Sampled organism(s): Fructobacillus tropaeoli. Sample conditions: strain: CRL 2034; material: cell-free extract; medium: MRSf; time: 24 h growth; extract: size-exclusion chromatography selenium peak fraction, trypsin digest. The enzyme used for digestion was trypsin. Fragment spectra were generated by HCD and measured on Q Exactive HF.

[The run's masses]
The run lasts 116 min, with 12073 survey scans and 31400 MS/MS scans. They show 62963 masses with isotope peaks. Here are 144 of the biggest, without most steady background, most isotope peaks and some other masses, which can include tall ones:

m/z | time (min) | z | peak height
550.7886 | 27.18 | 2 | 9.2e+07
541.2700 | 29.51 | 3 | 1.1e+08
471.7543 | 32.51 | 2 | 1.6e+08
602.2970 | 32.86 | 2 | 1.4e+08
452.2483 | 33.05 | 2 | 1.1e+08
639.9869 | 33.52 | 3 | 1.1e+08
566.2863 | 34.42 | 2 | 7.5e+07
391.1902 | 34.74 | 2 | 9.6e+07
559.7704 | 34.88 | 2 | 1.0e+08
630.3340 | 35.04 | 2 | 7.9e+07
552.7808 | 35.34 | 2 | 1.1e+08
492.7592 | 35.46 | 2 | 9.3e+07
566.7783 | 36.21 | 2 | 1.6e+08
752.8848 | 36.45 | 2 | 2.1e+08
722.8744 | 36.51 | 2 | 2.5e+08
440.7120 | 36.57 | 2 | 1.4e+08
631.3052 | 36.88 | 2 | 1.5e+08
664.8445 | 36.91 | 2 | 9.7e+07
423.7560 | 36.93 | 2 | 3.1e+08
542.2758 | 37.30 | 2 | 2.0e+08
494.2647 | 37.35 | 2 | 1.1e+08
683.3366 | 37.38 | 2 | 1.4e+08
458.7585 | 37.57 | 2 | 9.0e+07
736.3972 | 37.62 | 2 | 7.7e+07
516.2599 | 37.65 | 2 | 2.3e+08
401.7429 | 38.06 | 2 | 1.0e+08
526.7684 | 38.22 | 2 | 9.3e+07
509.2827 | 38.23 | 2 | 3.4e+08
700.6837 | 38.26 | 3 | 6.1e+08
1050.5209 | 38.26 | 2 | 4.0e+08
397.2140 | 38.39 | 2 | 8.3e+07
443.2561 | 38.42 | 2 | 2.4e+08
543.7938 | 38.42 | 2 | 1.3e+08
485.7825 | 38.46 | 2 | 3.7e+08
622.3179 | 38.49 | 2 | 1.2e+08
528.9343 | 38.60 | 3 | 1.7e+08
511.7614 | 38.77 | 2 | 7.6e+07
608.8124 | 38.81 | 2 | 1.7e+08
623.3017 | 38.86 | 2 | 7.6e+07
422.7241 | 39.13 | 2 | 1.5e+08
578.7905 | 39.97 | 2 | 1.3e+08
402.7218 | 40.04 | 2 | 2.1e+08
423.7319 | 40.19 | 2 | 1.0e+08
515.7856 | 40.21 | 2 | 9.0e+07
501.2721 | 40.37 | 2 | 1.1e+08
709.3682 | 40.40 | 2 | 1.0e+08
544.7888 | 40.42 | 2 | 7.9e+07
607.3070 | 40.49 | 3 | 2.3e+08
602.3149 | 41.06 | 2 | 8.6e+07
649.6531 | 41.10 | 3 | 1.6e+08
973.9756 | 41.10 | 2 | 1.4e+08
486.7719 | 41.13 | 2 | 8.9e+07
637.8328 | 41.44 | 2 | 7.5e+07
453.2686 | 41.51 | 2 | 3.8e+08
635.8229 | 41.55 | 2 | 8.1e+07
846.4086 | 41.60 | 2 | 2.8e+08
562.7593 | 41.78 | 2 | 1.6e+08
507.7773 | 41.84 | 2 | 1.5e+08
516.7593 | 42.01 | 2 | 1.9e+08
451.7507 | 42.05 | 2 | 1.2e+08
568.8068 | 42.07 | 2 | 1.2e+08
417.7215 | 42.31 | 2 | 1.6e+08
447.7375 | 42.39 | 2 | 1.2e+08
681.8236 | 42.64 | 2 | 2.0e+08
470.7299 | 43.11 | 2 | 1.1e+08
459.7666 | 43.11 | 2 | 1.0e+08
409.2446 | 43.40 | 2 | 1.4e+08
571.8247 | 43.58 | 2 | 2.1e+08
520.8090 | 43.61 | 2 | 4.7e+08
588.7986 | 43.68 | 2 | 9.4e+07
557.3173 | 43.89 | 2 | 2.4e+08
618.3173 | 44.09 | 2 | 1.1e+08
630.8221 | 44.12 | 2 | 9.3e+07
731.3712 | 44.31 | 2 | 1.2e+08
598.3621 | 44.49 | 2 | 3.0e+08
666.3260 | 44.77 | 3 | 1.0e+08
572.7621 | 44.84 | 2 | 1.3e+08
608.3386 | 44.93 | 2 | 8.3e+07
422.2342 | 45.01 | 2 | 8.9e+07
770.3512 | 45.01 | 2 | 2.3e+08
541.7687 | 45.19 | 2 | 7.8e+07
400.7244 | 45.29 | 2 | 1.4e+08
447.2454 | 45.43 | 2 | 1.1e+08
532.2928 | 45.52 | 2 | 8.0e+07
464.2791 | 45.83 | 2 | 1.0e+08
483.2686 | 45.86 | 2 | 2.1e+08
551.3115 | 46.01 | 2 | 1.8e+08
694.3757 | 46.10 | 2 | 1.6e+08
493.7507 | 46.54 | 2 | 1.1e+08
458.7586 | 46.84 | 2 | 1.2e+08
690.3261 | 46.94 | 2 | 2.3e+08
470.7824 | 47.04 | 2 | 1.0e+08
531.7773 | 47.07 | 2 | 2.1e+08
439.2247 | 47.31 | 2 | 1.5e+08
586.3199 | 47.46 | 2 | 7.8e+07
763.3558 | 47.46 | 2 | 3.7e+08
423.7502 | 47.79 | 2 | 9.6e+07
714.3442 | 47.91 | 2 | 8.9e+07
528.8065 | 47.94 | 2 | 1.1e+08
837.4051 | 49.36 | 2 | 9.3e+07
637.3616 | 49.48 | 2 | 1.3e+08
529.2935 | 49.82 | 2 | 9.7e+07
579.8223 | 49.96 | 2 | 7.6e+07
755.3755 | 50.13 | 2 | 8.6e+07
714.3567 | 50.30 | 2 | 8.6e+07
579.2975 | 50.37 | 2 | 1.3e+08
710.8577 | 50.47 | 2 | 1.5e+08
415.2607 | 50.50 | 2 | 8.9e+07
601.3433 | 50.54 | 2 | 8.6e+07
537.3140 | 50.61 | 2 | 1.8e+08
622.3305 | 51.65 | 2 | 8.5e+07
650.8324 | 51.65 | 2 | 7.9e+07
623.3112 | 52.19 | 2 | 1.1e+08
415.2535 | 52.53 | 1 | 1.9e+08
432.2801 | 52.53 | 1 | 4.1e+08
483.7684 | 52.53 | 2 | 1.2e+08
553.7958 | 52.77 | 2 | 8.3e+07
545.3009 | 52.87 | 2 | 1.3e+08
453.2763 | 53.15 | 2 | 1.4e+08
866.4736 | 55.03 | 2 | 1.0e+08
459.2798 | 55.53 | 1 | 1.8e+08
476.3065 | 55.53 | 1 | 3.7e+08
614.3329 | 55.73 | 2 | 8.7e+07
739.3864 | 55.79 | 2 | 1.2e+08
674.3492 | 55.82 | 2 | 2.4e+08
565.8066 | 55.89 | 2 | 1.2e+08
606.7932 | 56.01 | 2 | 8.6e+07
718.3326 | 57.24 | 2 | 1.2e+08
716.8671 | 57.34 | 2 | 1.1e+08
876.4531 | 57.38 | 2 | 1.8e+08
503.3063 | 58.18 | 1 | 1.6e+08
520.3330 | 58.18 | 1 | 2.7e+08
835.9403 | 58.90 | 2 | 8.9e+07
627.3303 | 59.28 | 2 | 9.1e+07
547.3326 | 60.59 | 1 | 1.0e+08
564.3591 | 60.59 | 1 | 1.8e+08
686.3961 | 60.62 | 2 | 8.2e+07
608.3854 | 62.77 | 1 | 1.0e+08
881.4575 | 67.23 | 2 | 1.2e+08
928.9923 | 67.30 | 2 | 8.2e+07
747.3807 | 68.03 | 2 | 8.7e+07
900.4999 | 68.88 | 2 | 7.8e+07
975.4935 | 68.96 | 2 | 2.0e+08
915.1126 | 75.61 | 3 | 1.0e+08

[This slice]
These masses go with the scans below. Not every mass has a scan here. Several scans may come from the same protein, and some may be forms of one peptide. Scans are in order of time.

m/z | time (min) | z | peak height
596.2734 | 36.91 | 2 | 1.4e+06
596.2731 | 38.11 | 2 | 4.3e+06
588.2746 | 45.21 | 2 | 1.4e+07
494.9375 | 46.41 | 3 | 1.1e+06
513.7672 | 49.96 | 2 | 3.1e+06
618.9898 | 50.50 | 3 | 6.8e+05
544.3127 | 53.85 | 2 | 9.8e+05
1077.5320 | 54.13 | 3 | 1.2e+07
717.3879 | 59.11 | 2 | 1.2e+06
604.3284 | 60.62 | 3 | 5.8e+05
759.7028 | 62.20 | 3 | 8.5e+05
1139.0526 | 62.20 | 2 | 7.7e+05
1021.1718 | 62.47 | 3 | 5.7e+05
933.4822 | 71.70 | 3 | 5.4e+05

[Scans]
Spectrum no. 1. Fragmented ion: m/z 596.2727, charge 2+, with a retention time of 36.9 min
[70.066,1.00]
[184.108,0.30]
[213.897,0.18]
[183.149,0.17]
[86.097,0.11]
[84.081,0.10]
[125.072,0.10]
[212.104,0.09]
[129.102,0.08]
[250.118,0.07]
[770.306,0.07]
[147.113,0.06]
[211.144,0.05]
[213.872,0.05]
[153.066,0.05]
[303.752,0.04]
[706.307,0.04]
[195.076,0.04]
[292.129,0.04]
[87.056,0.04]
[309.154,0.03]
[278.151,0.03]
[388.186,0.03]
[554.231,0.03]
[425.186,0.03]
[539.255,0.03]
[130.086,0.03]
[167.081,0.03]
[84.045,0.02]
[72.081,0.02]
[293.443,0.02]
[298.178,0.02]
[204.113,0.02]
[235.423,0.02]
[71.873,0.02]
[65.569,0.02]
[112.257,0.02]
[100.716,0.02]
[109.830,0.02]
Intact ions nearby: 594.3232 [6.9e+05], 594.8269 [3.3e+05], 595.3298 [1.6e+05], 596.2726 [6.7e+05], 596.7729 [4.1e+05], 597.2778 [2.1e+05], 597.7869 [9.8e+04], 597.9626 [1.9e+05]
Call: NPPISEEM[+15.9949]MK
Certainty: probable
Not ruled out: NPPISEEMM[+15.9949]K [outside chance]
Protein: UPF0154 family (YneF) (FTRO_0021000, A0A3F3HE79)
Ion assignments, taking the likeliest candidate:
- 70.07: immonium P
- 184.11: a2
- 183.15: internal-PI-CO
- 86.10: immonium L/I
- 84.08: immonium K-NH3
- 212.10: b2
- 129.10: y1-H2O
- 770.31: y6
- 147.11: y1
- 211.14: internal-PI
- 706.31: y6-CH4SO
- 195.08: b2-NH3
- 292.13: b3-NH3
- 87.06: a1
- 309.15: b3
- 278.15: y2
- 554.23: y4
- 425.19: y3
- 539.26: y9²⁺
- 130.09: y1-NH3
- 84.05: immonium E-H2O
- 298.18: internal-PIS

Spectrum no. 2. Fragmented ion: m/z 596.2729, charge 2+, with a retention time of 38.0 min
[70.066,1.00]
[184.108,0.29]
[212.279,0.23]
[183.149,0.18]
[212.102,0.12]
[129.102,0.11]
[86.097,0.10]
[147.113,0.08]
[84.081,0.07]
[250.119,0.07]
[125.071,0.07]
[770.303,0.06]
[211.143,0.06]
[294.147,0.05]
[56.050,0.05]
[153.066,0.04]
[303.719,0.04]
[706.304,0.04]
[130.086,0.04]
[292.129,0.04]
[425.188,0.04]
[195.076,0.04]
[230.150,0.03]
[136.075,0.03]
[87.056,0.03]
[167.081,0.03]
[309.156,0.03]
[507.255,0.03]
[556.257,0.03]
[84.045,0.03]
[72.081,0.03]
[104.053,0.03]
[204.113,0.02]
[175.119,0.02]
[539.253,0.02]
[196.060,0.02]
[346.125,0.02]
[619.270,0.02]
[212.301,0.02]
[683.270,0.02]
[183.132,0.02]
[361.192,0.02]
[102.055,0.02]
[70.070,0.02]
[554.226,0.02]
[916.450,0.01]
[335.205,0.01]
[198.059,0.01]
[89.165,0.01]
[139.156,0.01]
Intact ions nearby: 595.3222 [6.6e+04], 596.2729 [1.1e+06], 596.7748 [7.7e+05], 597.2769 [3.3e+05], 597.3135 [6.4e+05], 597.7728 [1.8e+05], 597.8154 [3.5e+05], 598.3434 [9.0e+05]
Same precursor as scan 1. A modification may sit on another residue here, which would move the fragments between the two sites. Recurring here: scan 1's b2, b3, y1, y3, y4, y6 and y9²⁺.
Call: NPPISEEMM[+15.9949]K
Certainty: probable
Protein: UPF0154 family (YneF) (FTRO_0021000, A0A3F3HE79)
Ion assignments:
- 70.07: immonium P
- 184.11: a2
- 183.15: internal-PI-CO
- 212.10: b2
- 129.10: y1-H2O
- 86.10: immonium L/I
- 147.11: y1
- 84.08: immonium K-NH3
- 770.30: y6
- 211.14: internal-PI
- 294.15: y2
- 706.30: y6-CH4SO
- 130.09: y1-NH3
- 292.13: b3-NH3
- 425.19: y3
- 195.08: b2-NH3
- 230.15: y2-CH4SO
- 87.06: a1
- 309.16: b3
- 507.26: y9-CH4SO²⁺
- 556.26: internal-PISEE
- 84.05: immonium E-H2O
- 104.05: immonium M
- 539.25: y9²⁺
- 346.13: internal-SEE
- 619.27: y5-CH4SO
- 683.27: y5
- 361.19: y3-CH4SO
- 102.06: immonium E
- 554.23: y4

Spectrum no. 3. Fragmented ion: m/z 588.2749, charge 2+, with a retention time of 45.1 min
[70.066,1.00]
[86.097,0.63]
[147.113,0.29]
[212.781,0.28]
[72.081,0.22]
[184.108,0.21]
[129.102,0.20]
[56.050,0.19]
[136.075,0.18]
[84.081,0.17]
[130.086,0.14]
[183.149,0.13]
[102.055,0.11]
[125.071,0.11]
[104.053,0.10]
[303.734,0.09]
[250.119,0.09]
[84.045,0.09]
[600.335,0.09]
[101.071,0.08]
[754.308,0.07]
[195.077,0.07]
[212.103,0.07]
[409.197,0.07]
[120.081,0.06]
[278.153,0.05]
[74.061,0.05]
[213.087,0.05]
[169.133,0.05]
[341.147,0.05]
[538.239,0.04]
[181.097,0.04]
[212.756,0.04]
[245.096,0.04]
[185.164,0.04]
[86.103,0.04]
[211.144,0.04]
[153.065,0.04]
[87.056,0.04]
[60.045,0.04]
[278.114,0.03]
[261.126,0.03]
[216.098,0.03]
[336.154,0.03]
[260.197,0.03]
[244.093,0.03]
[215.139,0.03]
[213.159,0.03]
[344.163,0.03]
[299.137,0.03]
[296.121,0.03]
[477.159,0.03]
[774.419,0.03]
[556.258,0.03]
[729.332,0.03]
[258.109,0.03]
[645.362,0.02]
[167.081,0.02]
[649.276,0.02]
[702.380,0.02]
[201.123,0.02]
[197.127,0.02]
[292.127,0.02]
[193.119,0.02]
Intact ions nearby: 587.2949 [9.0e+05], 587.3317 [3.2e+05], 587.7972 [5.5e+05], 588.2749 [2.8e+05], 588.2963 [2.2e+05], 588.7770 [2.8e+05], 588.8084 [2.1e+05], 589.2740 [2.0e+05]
Relative to scan 1, this peptide measures about 16.00 Da lighter. Shared peaks include scan 1's b2, y1 and y2. Moved by the same mass: scan 1's y3 to 409.20, y4 to 538.24, y6 to 754.31.
Call: NPPISEEMMK
Certainty: secure
Protein: UPF0154 family (YneF) (FTRO_0021000, A0A3F3HE79)
Ion assignments:
- 70.07: immonium P
- 86.10: immonium L/I
- 147.11: y1
- 184.11: a2
- 129.10: y1-H2O
- 84.08: immonium K-NH3
- 130.09: y1-NH3
- 183.15: internal-PI-CO
- 102.06: immonium E
- 104.05: immonium M
- 84.05: immonium E-H2O
- 754.31: y6
- 195.08: b2-NH3
- 212.10: b2
- 409.20: y3
- 278.15: y2
- 538.24: y4
- 211.14: internal-PI
- 87.06: a1
- 60.05: immonium S
- 261.13: y2-NH3
- 556.26: internal-PISEE
- 649.28: y5-H2O
- 201.12: internal-IS
- 292.13: b3-NH3

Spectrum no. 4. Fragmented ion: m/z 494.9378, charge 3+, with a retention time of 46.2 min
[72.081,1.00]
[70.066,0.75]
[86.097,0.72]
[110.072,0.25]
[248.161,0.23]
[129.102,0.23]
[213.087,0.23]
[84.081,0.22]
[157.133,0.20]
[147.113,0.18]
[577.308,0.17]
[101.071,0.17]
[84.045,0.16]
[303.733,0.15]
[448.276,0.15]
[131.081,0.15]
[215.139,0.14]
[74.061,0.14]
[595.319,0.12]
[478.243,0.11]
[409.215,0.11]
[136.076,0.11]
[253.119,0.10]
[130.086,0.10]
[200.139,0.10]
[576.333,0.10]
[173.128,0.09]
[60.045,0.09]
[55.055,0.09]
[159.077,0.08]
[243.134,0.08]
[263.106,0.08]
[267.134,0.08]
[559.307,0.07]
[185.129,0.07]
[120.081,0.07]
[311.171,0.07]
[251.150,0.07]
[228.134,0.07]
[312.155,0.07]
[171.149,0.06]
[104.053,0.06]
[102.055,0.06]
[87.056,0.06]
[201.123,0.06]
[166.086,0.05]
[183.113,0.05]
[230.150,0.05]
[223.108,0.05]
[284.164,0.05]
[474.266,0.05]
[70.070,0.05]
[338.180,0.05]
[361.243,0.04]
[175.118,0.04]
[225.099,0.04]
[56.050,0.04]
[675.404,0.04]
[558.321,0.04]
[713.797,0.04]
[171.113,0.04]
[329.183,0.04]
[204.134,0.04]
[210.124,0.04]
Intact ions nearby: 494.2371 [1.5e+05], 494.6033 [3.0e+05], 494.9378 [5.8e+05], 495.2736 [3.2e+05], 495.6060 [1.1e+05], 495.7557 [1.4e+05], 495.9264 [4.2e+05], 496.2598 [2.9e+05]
Call: SALHSVPDVQSITK with an M+1 precursor
Certainty: probable
Protein: 23S rRNA G2445 N2-methylase RlmL (RlmL) (R53137_KAKDMLNK_00156, A0ABN9YJV1)
Ion assignments:
- 72.08: immonium V
- 70.07: immonium P
- 86.10: immonium L/I
- 110.07: immonium H
- 248.16: y2
- 129.10: y1-H2O
- 213.09: internal-PD
- 84.08: immonium K-NH3
- 157.13: internal-AL-CO
- 147.11: y1
- 577.31: b6-H2O
- 101.07: immonium Q
- 84.05: immonium Q-NH3
- 448.28: y4
- 131.08: a2
- 215.14: internal-IT
- 74.06: y1²⁺
- 595.32: b6
- 478.24: b5-H2O
- 409.22: b4
- 130.09: y1-NH3
- 200.14: internal-VQ-CO
- 576.33: y5
- 173.13: internal-SI-CO
- 60.05: a1
- 159.08: b2
- 559.31: y5-NH3
- 185.13: internal-AL
- 311.17: internal-QSI-H2O
- 251.15: internal-LH
- 228.13: internal-VQ
- 312.16: internal-VPD
- 201.12: internal-SI
- 183.11: internal-SI-H2O
- 230.15: y2-H2O
- 338.18: internal-LHS
- 361.24: y3
- 225.10: internal-HS
- 675.40: y6
- 558.32: y5-H2O
- 329.18: internal-QSI

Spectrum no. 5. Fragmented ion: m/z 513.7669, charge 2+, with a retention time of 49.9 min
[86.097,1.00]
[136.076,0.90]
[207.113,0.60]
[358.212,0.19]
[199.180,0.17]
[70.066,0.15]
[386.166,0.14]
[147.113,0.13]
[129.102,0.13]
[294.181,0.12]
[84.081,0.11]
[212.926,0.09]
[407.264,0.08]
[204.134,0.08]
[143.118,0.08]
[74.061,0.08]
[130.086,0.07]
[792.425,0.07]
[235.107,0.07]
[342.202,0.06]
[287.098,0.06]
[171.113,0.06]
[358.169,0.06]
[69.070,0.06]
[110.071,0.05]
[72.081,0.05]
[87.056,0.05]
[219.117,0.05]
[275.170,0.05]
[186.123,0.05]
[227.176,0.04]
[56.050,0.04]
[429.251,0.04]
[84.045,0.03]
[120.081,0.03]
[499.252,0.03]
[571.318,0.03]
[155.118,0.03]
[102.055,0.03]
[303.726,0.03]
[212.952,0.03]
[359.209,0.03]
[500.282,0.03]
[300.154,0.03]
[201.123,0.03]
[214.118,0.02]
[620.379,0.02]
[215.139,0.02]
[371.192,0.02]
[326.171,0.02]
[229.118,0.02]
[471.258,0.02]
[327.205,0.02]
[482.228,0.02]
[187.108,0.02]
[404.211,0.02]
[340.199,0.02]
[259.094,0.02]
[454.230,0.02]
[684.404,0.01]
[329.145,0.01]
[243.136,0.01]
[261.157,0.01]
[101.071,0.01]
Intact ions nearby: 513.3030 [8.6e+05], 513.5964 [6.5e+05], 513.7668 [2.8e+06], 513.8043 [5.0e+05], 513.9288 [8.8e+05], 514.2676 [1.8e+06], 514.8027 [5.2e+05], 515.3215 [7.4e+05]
Call: AYGDNVIFK
Certainty: secure
Protein: ATPase component (GlnQ) (FTRO_0013710, A0A3F3GZ43)
Ion assignments:
- 86.10: immonium L/I
- 136.08: immonium Y
- 207.11: a2
- 386.17: internal-GDNV
- 147.11: y1
- 129.10: y1-H2O
- 294.18: y2
- 84.08: immonium K-NH3
- 407.26: y3
- 130.09: y1-NH3
- 792.43: y7
- 235.11: b2
- 287.10: internal-GDN
- 72.08: immonium V
- 87.06: immonium N
- 186.12: internal-NV-CO
- 120.08: immonium F
- 214.12: internal-NV
- 620.38: y5
- 327.21: internal-NVI
- 329.15: internal-DNV
Probable second peptide in the scan: ILDLAAAPGGK (2+), giving y2 204.13, b2 227.18, y3 261.16, b3 342.20, y6 500.28, y7 571.32, y8 684.40

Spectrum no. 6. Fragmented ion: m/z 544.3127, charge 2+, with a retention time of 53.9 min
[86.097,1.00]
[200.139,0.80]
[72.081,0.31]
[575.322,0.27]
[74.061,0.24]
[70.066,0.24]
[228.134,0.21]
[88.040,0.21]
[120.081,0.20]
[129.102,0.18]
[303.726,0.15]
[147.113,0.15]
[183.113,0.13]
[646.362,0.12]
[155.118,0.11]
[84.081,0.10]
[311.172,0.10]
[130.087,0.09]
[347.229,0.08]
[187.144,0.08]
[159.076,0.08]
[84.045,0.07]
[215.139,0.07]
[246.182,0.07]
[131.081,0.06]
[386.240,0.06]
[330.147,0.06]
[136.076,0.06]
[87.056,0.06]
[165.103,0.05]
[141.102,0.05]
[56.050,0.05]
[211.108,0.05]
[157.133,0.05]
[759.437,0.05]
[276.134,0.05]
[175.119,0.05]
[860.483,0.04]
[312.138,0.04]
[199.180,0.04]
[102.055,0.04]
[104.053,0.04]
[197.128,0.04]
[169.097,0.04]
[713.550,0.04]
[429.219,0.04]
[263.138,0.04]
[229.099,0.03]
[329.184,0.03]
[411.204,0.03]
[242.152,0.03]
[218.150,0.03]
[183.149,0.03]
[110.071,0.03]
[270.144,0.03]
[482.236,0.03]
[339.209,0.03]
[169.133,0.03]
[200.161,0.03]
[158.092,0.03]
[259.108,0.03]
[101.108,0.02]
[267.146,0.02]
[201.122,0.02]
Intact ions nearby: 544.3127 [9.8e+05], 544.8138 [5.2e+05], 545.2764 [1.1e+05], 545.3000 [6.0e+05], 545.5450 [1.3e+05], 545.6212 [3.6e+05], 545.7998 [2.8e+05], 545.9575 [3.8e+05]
Call: NLTLAPMTVK
Certainty: secure
Protein: ATPase component (GlnQ) (FTRO_0013710, A0A3F3GZ43)
Ion assignments:
- 86.10: immonium L/I
- 200.14: a2
- 72.08: immonium V
- 575.32: y5
- 74.06: immonium T
- 70.07: immonium P
- 228.13: b2
- 129.10: y1-H2O
- 147.11: y1
- 183.11: internal-TV-H2O
- 646.36: y6
- 84.08: immonium K-NH3
- 311.17: b3-H2O
- 130.09: y1-NH3
- 347.23: y3
- 187.14: internal-LT-CO
- 215.14: internal-LT
- 246.18: y2
- 330.15: internal-PMT
- 87.06: a1
- 141.10: internal-AP-CO
- 211.11: b2-NH3
- 759.44: y7
- 860.48: y8
- 312.14: internal-PMT-H2O
- 104.05: immonium M
- 197.13: internal-LT-H2O
- 169.10: internal-AP
- 429.22: internal-PMTV
- 229.10: internal-PM
- 329.18: b3
- 101.11: immonium K
- 201.12: internal-TV

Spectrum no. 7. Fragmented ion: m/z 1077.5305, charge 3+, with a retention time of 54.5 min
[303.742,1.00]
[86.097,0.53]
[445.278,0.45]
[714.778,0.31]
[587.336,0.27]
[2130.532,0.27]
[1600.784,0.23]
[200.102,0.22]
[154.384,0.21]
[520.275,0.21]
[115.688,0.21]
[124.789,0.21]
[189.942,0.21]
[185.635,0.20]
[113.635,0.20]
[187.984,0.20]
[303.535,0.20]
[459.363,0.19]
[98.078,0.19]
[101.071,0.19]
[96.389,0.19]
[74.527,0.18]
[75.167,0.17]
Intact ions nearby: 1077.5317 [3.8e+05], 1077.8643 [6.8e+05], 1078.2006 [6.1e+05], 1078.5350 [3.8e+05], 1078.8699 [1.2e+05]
Call: no confident match

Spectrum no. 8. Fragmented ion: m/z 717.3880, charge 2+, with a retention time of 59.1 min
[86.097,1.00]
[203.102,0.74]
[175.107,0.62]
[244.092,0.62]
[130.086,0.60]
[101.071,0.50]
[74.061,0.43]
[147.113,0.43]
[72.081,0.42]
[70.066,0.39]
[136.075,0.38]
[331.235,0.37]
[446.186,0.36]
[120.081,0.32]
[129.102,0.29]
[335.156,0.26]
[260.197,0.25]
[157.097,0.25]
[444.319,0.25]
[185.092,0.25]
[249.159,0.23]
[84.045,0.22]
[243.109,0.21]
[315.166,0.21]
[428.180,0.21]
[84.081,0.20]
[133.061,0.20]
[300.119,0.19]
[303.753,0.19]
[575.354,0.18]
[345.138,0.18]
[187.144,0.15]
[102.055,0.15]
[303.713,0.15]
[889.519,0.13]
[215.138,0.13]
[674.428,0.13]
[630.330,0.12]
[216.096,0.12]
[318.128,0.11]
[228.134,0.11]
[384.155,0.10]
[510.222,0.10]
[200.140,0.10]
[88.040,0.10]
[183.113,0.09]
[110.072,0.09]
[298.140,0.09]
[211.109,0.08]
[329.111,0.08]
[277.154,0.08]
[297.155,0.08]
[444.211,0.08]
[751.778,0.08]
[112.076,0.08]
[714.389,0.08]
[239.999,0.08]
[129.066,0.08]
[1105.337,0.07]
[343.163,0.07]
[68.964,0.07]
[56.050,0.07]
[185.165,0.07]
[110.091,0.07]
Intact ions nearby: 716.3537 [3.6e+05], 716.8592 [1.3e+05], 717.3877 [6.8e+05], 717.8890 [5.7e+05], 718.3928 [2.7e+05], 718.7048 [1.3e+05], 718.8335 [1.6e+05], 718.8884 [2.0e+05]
Call: TTDQVSQVMLALK
Certainty: secure
Protein: ATPase component (GlnQ) (FTRO_0013710, A0A3F3GZ43)
Ion assignments:
- 86.10: immonium L/I
- 203.10: b2
- 175.11: a2
- 244.09: internal-DQ
- 130.09: y1-NH3
- 101.07: immonium Q
- 74.06: a1
- 147.11: y1
- 72.08: immonium V
- 331.24: y3
- 446.19: b4
- 129.10: y1-H2O
- 260.20: y2
- 444.32: y4
- 185.09: b2-H2O
- 84.05: immonium Q-NH3
- 315.17: internal-QVS
- 428.18: b4-H2O
- 84.08: immonium K-NH3
- 300.12: b3-H2O
- 575.35: y5
- 345.14: internal-TDQ
- 889.52: y8
- 674.43: y6
- 216.10: internal-SQ
- 318.13: b3
- 228.13: internal-QV
- 200.14: internal-QV-CO
- 88.04: immonium D
- 297.16: internal-QVS-H2O
- 444.21: internal-TDQV
- 343.16: internal-DQV

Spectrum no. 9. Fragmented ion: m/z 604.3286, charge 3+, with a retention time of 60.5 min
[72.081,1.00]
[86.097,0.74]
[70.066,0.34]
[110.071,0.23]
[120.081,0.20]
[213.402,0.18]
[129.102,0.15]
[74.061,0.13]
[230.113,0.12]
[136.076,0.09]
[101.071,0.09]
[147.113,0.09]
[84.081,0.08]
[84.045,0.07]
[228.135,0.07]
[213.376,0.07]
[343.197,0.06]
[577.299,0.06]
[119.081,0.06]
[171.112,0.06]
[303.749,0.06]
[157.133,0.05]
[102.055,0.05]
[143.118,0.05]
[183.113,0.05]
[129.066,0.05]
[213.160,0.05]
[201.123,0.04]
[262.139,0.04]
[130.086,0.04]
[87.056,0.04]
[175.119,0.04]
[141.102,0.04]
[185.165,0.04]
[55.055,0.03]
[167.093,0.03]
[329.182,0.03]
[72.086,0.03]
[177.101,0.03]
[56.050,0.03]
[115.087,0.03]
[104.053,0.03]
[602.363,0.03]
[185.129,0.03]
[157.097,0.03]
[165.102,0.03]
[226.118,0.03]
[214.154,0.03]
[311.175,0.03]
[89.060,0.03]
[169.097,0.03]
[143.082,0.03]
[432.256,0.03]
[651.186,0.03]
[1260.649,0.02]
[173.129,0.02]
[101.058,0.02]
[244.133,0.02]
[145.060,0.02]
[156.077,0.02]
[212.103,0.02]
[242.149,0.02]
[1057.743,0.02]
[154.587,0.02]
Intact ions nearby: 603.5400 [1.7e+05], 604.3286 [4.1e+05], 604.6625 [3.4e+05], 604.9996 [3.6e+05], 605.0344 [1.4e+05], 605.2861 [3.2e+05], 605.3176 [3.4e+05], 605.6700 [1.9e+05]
Call: AGVTQLVVTHDLPFADK
Certainty: probable
Protein: ATPase component (GlnQ) (FTRO_0013710, A0A3F3GZ43)
Ion assignments:
- 72.08: immonium V
- 86.10: immonium L/I
- 70.07: immonium P
- 110.07: immonium H
- 120.08: immonium F
- 129.10: y1-H2O
- 74.06: y1²⁺
- 230.11: internal-TQ
- 101.07: a2
- 147.11: y1
- 84.08: immonium K-NH3
- 84.05: immonium Q-NH3
- 228.14: b3
- 343.20: internal-TQL
- 577.30: y5
- 183.11: internal-VT-H2O
- 129.07: b2
- 213.16: internal-LV
- 201.12: internal-VT
- 262.14: y2
- 130.09: y1-NH3
- 185.17: internal-LV-CO
- 167.09: y3²⁺
- 329.18: b4
- 157.10: internal-GV
- 214.15: internal-QL-CO
- 311.18: b4-H2O
- 173.13: internal-VT-CO
- 212.10: internal-TQ-H2O
- 242.15: internal-QL

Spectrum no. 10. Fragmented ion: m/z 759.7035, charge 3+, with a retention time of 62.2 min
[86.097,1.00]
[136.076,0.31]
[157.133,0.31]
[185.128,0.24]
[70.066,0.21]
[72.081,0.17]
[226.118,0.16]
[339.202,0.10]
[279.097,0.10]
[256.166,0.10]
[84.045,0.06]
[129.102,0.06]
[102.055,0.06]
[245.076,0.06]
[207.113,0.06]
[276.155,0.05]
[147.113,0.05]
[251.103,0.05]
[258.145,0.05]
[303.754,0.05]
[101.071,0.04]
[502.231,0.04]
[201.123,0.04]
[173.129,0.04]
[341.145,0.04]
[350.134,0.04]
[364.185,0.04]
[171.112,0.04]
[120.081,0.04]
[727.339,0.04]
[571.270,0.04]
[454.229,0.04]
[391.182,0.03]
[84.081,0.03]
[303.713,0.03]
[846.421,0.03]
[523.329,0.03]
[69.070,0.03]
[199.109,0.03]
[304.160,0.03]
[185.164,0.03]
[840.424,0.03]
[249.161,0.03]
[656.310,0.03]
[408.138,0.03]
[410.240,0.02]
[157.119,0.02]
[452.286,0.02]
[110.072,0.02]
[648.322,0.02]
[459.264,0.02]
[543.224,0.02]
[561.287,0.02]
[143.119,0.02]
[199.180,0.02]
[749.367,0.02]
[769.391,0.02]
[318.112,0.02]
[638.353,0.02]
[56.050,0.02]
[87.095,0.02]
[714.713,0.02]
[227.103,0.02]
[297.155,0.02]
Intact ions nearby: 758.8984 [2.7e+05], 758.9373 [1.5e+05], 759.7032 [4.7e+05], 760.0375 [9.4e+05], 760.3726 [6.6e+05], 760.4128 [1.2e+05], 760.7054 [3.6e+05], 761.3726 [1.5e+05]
Call: ALAMDPQIIAYDEPTSGLDEK
Certainty: secure
Protein: ATPase component (GlnQ) (FTRO_0013710, A0A3F3GZ43)
Ion assignments:
- 86.10: immonium L/I
- 136.08: immonium Y
- 157.13: a2
- 185.13: b2
- 70.07: immonium P
- 226.12: internal-PQ
- 339.20: internal-PQI
- 279.10: internal-YD
- 256.17: b3
- 84.05: immonium E-H2O
- 129.10: y1-H2O
- 102.06: immonium E
- 245.08: internal-DE
- 276.16: y2
- 147.11: y1
- 251.10: internal-YD-CO
- 258.15: y2-H2O
- 101.07: immonium Q
- 502.23: b5
- 341.15: internal-DPQ
- 350.13: internal-AYD
- 171.11: internal-GL
- 727.34: b7
- 571.27: internal-PTSGLD
- 454.23: internal-DPQI
- 391.18: y3
- 84.08: immonium K-NH3
- 846.42: y8
- 199.11: internal-PT
- 840.42: b8
- 408.14: internal-YDE
- 452.29: internal-PQII
- 648.32: y6
- 561.29: y5
- 143.12: internal-GL-CO
- 749.37: y7
- 318.11: internal-AMD
- 227.10: internal-EP

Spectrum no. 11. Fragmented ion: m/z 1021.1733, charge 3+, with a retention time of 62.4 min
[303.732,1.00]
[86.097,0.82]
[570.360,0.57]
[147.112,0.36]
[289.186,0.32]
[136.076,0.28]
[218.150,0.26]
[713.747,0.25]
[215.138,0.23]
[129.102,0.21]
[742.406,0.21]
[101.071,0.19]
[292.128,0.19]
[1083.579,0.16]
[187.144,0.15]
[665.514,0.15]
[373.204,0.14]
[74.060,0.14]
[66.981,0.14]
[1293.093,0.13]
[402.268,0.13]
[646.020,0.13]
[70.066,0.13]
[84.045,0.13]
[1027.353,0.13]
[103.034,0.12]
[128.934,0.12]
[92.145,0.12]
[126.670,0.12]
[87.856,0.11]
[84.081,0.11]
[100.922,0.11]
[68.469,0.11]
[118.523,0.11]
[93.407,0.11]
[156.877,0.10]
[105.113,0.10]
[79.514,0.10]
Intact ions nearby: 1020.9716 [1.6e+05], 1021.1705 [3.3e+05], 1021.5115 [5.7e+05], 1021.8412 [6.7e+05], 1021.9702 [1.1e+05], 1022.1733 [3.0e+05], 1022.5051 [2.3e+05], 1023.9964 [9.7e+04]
Call: TLTGLEDASNGEIDLNGQTYQVGDPALAAK
Certainty: probable
Protein: ATPase component (GlnQ) (FTRO_0013710, A0A3F3GZ43)
Ion assignments:
- 86.10: immonium L/I
- 570.36: y6
- 147.11: y1
- 289.19: y3
- 136.08: immonium Y
- 218.15: y2
- 215.14: b2
- 129.10: y1-H2O
- 742.41: y8
- 101.07: immonium Q
- 292.13: internal-YQ
- 187.14: a2
- 373.20: b4
- 74.06: y1²⁺
- 402.27: y4
- 70.07: immonium P
- 84.05: immonium E-H2O
- 84.08: immonium K-NH3

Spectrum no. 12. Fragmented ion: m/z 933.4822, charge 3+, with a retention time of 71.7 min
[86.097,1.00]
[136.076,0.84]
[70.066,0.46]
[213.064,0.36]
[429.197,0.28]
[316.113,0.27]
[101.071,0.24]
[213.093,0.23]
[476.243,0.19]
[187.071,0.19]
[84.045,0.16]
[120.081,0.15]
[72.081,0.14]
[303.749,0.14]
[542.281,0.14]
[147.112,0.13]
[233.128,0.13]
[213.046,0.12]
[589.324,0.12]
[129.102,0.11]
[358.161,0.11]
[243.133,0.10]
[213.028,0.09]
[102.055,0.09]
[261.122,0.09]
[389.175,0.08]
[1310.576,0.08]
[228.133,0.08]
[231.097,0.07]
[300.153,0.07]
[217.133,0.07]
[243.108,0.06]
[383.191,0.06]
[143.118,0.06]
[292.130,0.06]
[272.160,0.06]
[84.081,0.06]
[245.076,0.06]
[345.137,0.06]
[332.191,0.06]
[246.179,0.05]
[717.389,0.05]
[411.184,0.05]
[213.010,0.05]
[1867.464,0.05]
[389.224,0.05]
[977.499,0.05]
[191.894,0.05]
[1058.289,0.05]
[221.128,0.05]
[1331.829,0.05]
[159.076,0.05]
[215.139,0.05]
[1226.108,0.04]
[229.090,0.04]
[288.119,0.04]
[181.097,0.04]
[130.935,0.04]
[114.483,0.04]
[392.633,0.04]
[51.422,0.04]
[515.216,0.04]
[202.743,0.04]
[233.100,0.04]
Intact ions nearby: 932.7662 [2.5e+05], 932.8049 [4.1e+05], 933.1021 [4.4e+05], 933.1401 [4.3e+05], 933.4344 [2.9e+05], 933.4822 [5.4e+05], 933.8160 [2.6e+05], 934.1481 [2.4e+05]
Call: ADELLSTLGLTDQADLYPYQLSGGQK with an M+2 precursor
Certainty: probable
Protein: ATPase component (GlnQ) (FTRO_0013710, A0A3F3GZ43)
Ion assignments:
- 86.10: immonium L/I
- 136.08: immonium Y
- 70.07: immonium P
- 429.20: b4
- 316.11: b3
- 101.07: immonium Q
- 476.24: y5
- 187.07: b2
- 84.05: immonium E-H2O
- 542.28: b5
- 147.11: y1
- 233.13: internal-YP-CO
- 589.32: y6
- 129.10: y1-H2O
- 358.16: internal-DEL
- 243.13: internal-EL
- 102.06: immonium E
- 261.12: internal-YP
- 300.15: internal-ADL
- 243.11: internal-GGQ
- 292.13: internal-YQ
- 272.16: internal-TLG
- 84.08: immonium K-NH3
- 245.08: internal-DE
- 345.14: internal-TDQ
- 332.19: y3
- 717.39: y7
- 411.18: b4-H2O
- 977.50: y9
- 159.08: a2
- 215.14: internal-TL
- 288.12: a3

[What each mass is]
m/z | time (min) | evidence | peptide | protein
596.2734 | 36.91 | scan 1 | NPPISEEM[+15.9949]MK (site uncertain) | UPF0154 family (YneF) (A0A3F3HE79)
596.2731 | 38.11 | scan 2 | NPPISEEMM[+15.9949]K | UPF0154 family (YneF) (A0A3F3HE79)
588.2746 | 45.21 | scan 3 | NPPISEEMMK | UPF0154 family (YneF) (A0A3F3HE79)
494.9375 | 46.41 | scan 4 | SALHSVPDVQSITK with an M+1 precursor | 23S rRNA G2445 N2-methylase RlmL (RlmL) (A0ABN9YJV1)
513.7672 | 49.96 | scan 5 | AYGDNVIFK | ATPase component (GlnQ) (A0A3F3GZ43)
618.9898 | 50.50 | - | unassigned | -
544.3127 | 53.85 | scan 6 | NLTLAPMTVK | ATPase component (GlnQ) (A0A3F3GZ43)
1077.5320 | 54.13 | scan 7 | unassigned | -
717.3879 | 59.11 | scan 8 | TTDQVSQVMLALK | ATPase component (GlnQ) (A0A3F3GZ43)
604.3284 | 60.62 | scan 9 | AGVTQLVVTHDLPFADK | ATPase component (GlnQ) (A0A3F3GZ43)
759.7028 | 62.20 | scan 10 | ALAMDPQIIAYDEPTSGLDEK | ATPase component (GlnQ) (A0A3F3GZ43)
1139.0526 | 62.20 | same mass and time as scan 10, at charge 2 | ALAMDPQIIAYDEPTSGLDEK | ATPase component (GlnQ) (A0A3F3GZ43)
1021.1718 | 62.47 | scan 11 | TLTGLEDASNGEIDLNGQTYQVGDPALAAK | ATPase component (GlnQ) (A0A3F3GZ43)
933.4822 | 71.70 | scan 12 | ADELLSTLGLTDQADLYPYQLSGGQK with an M+2 precursor | ATPase component (GlnQ) (A0A3F3GZ43)

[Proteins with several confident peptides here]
- Scans 5, 6, 8, 9, 10, 11 and 12: 7 peptides of ATPase component (GlnQ) (FTRO_0013710, A0A3F3GZ43). These scans cover residues 10-18, 46-75, 94-103, 114-139, 147-180 and 182-198 of its 212 residues.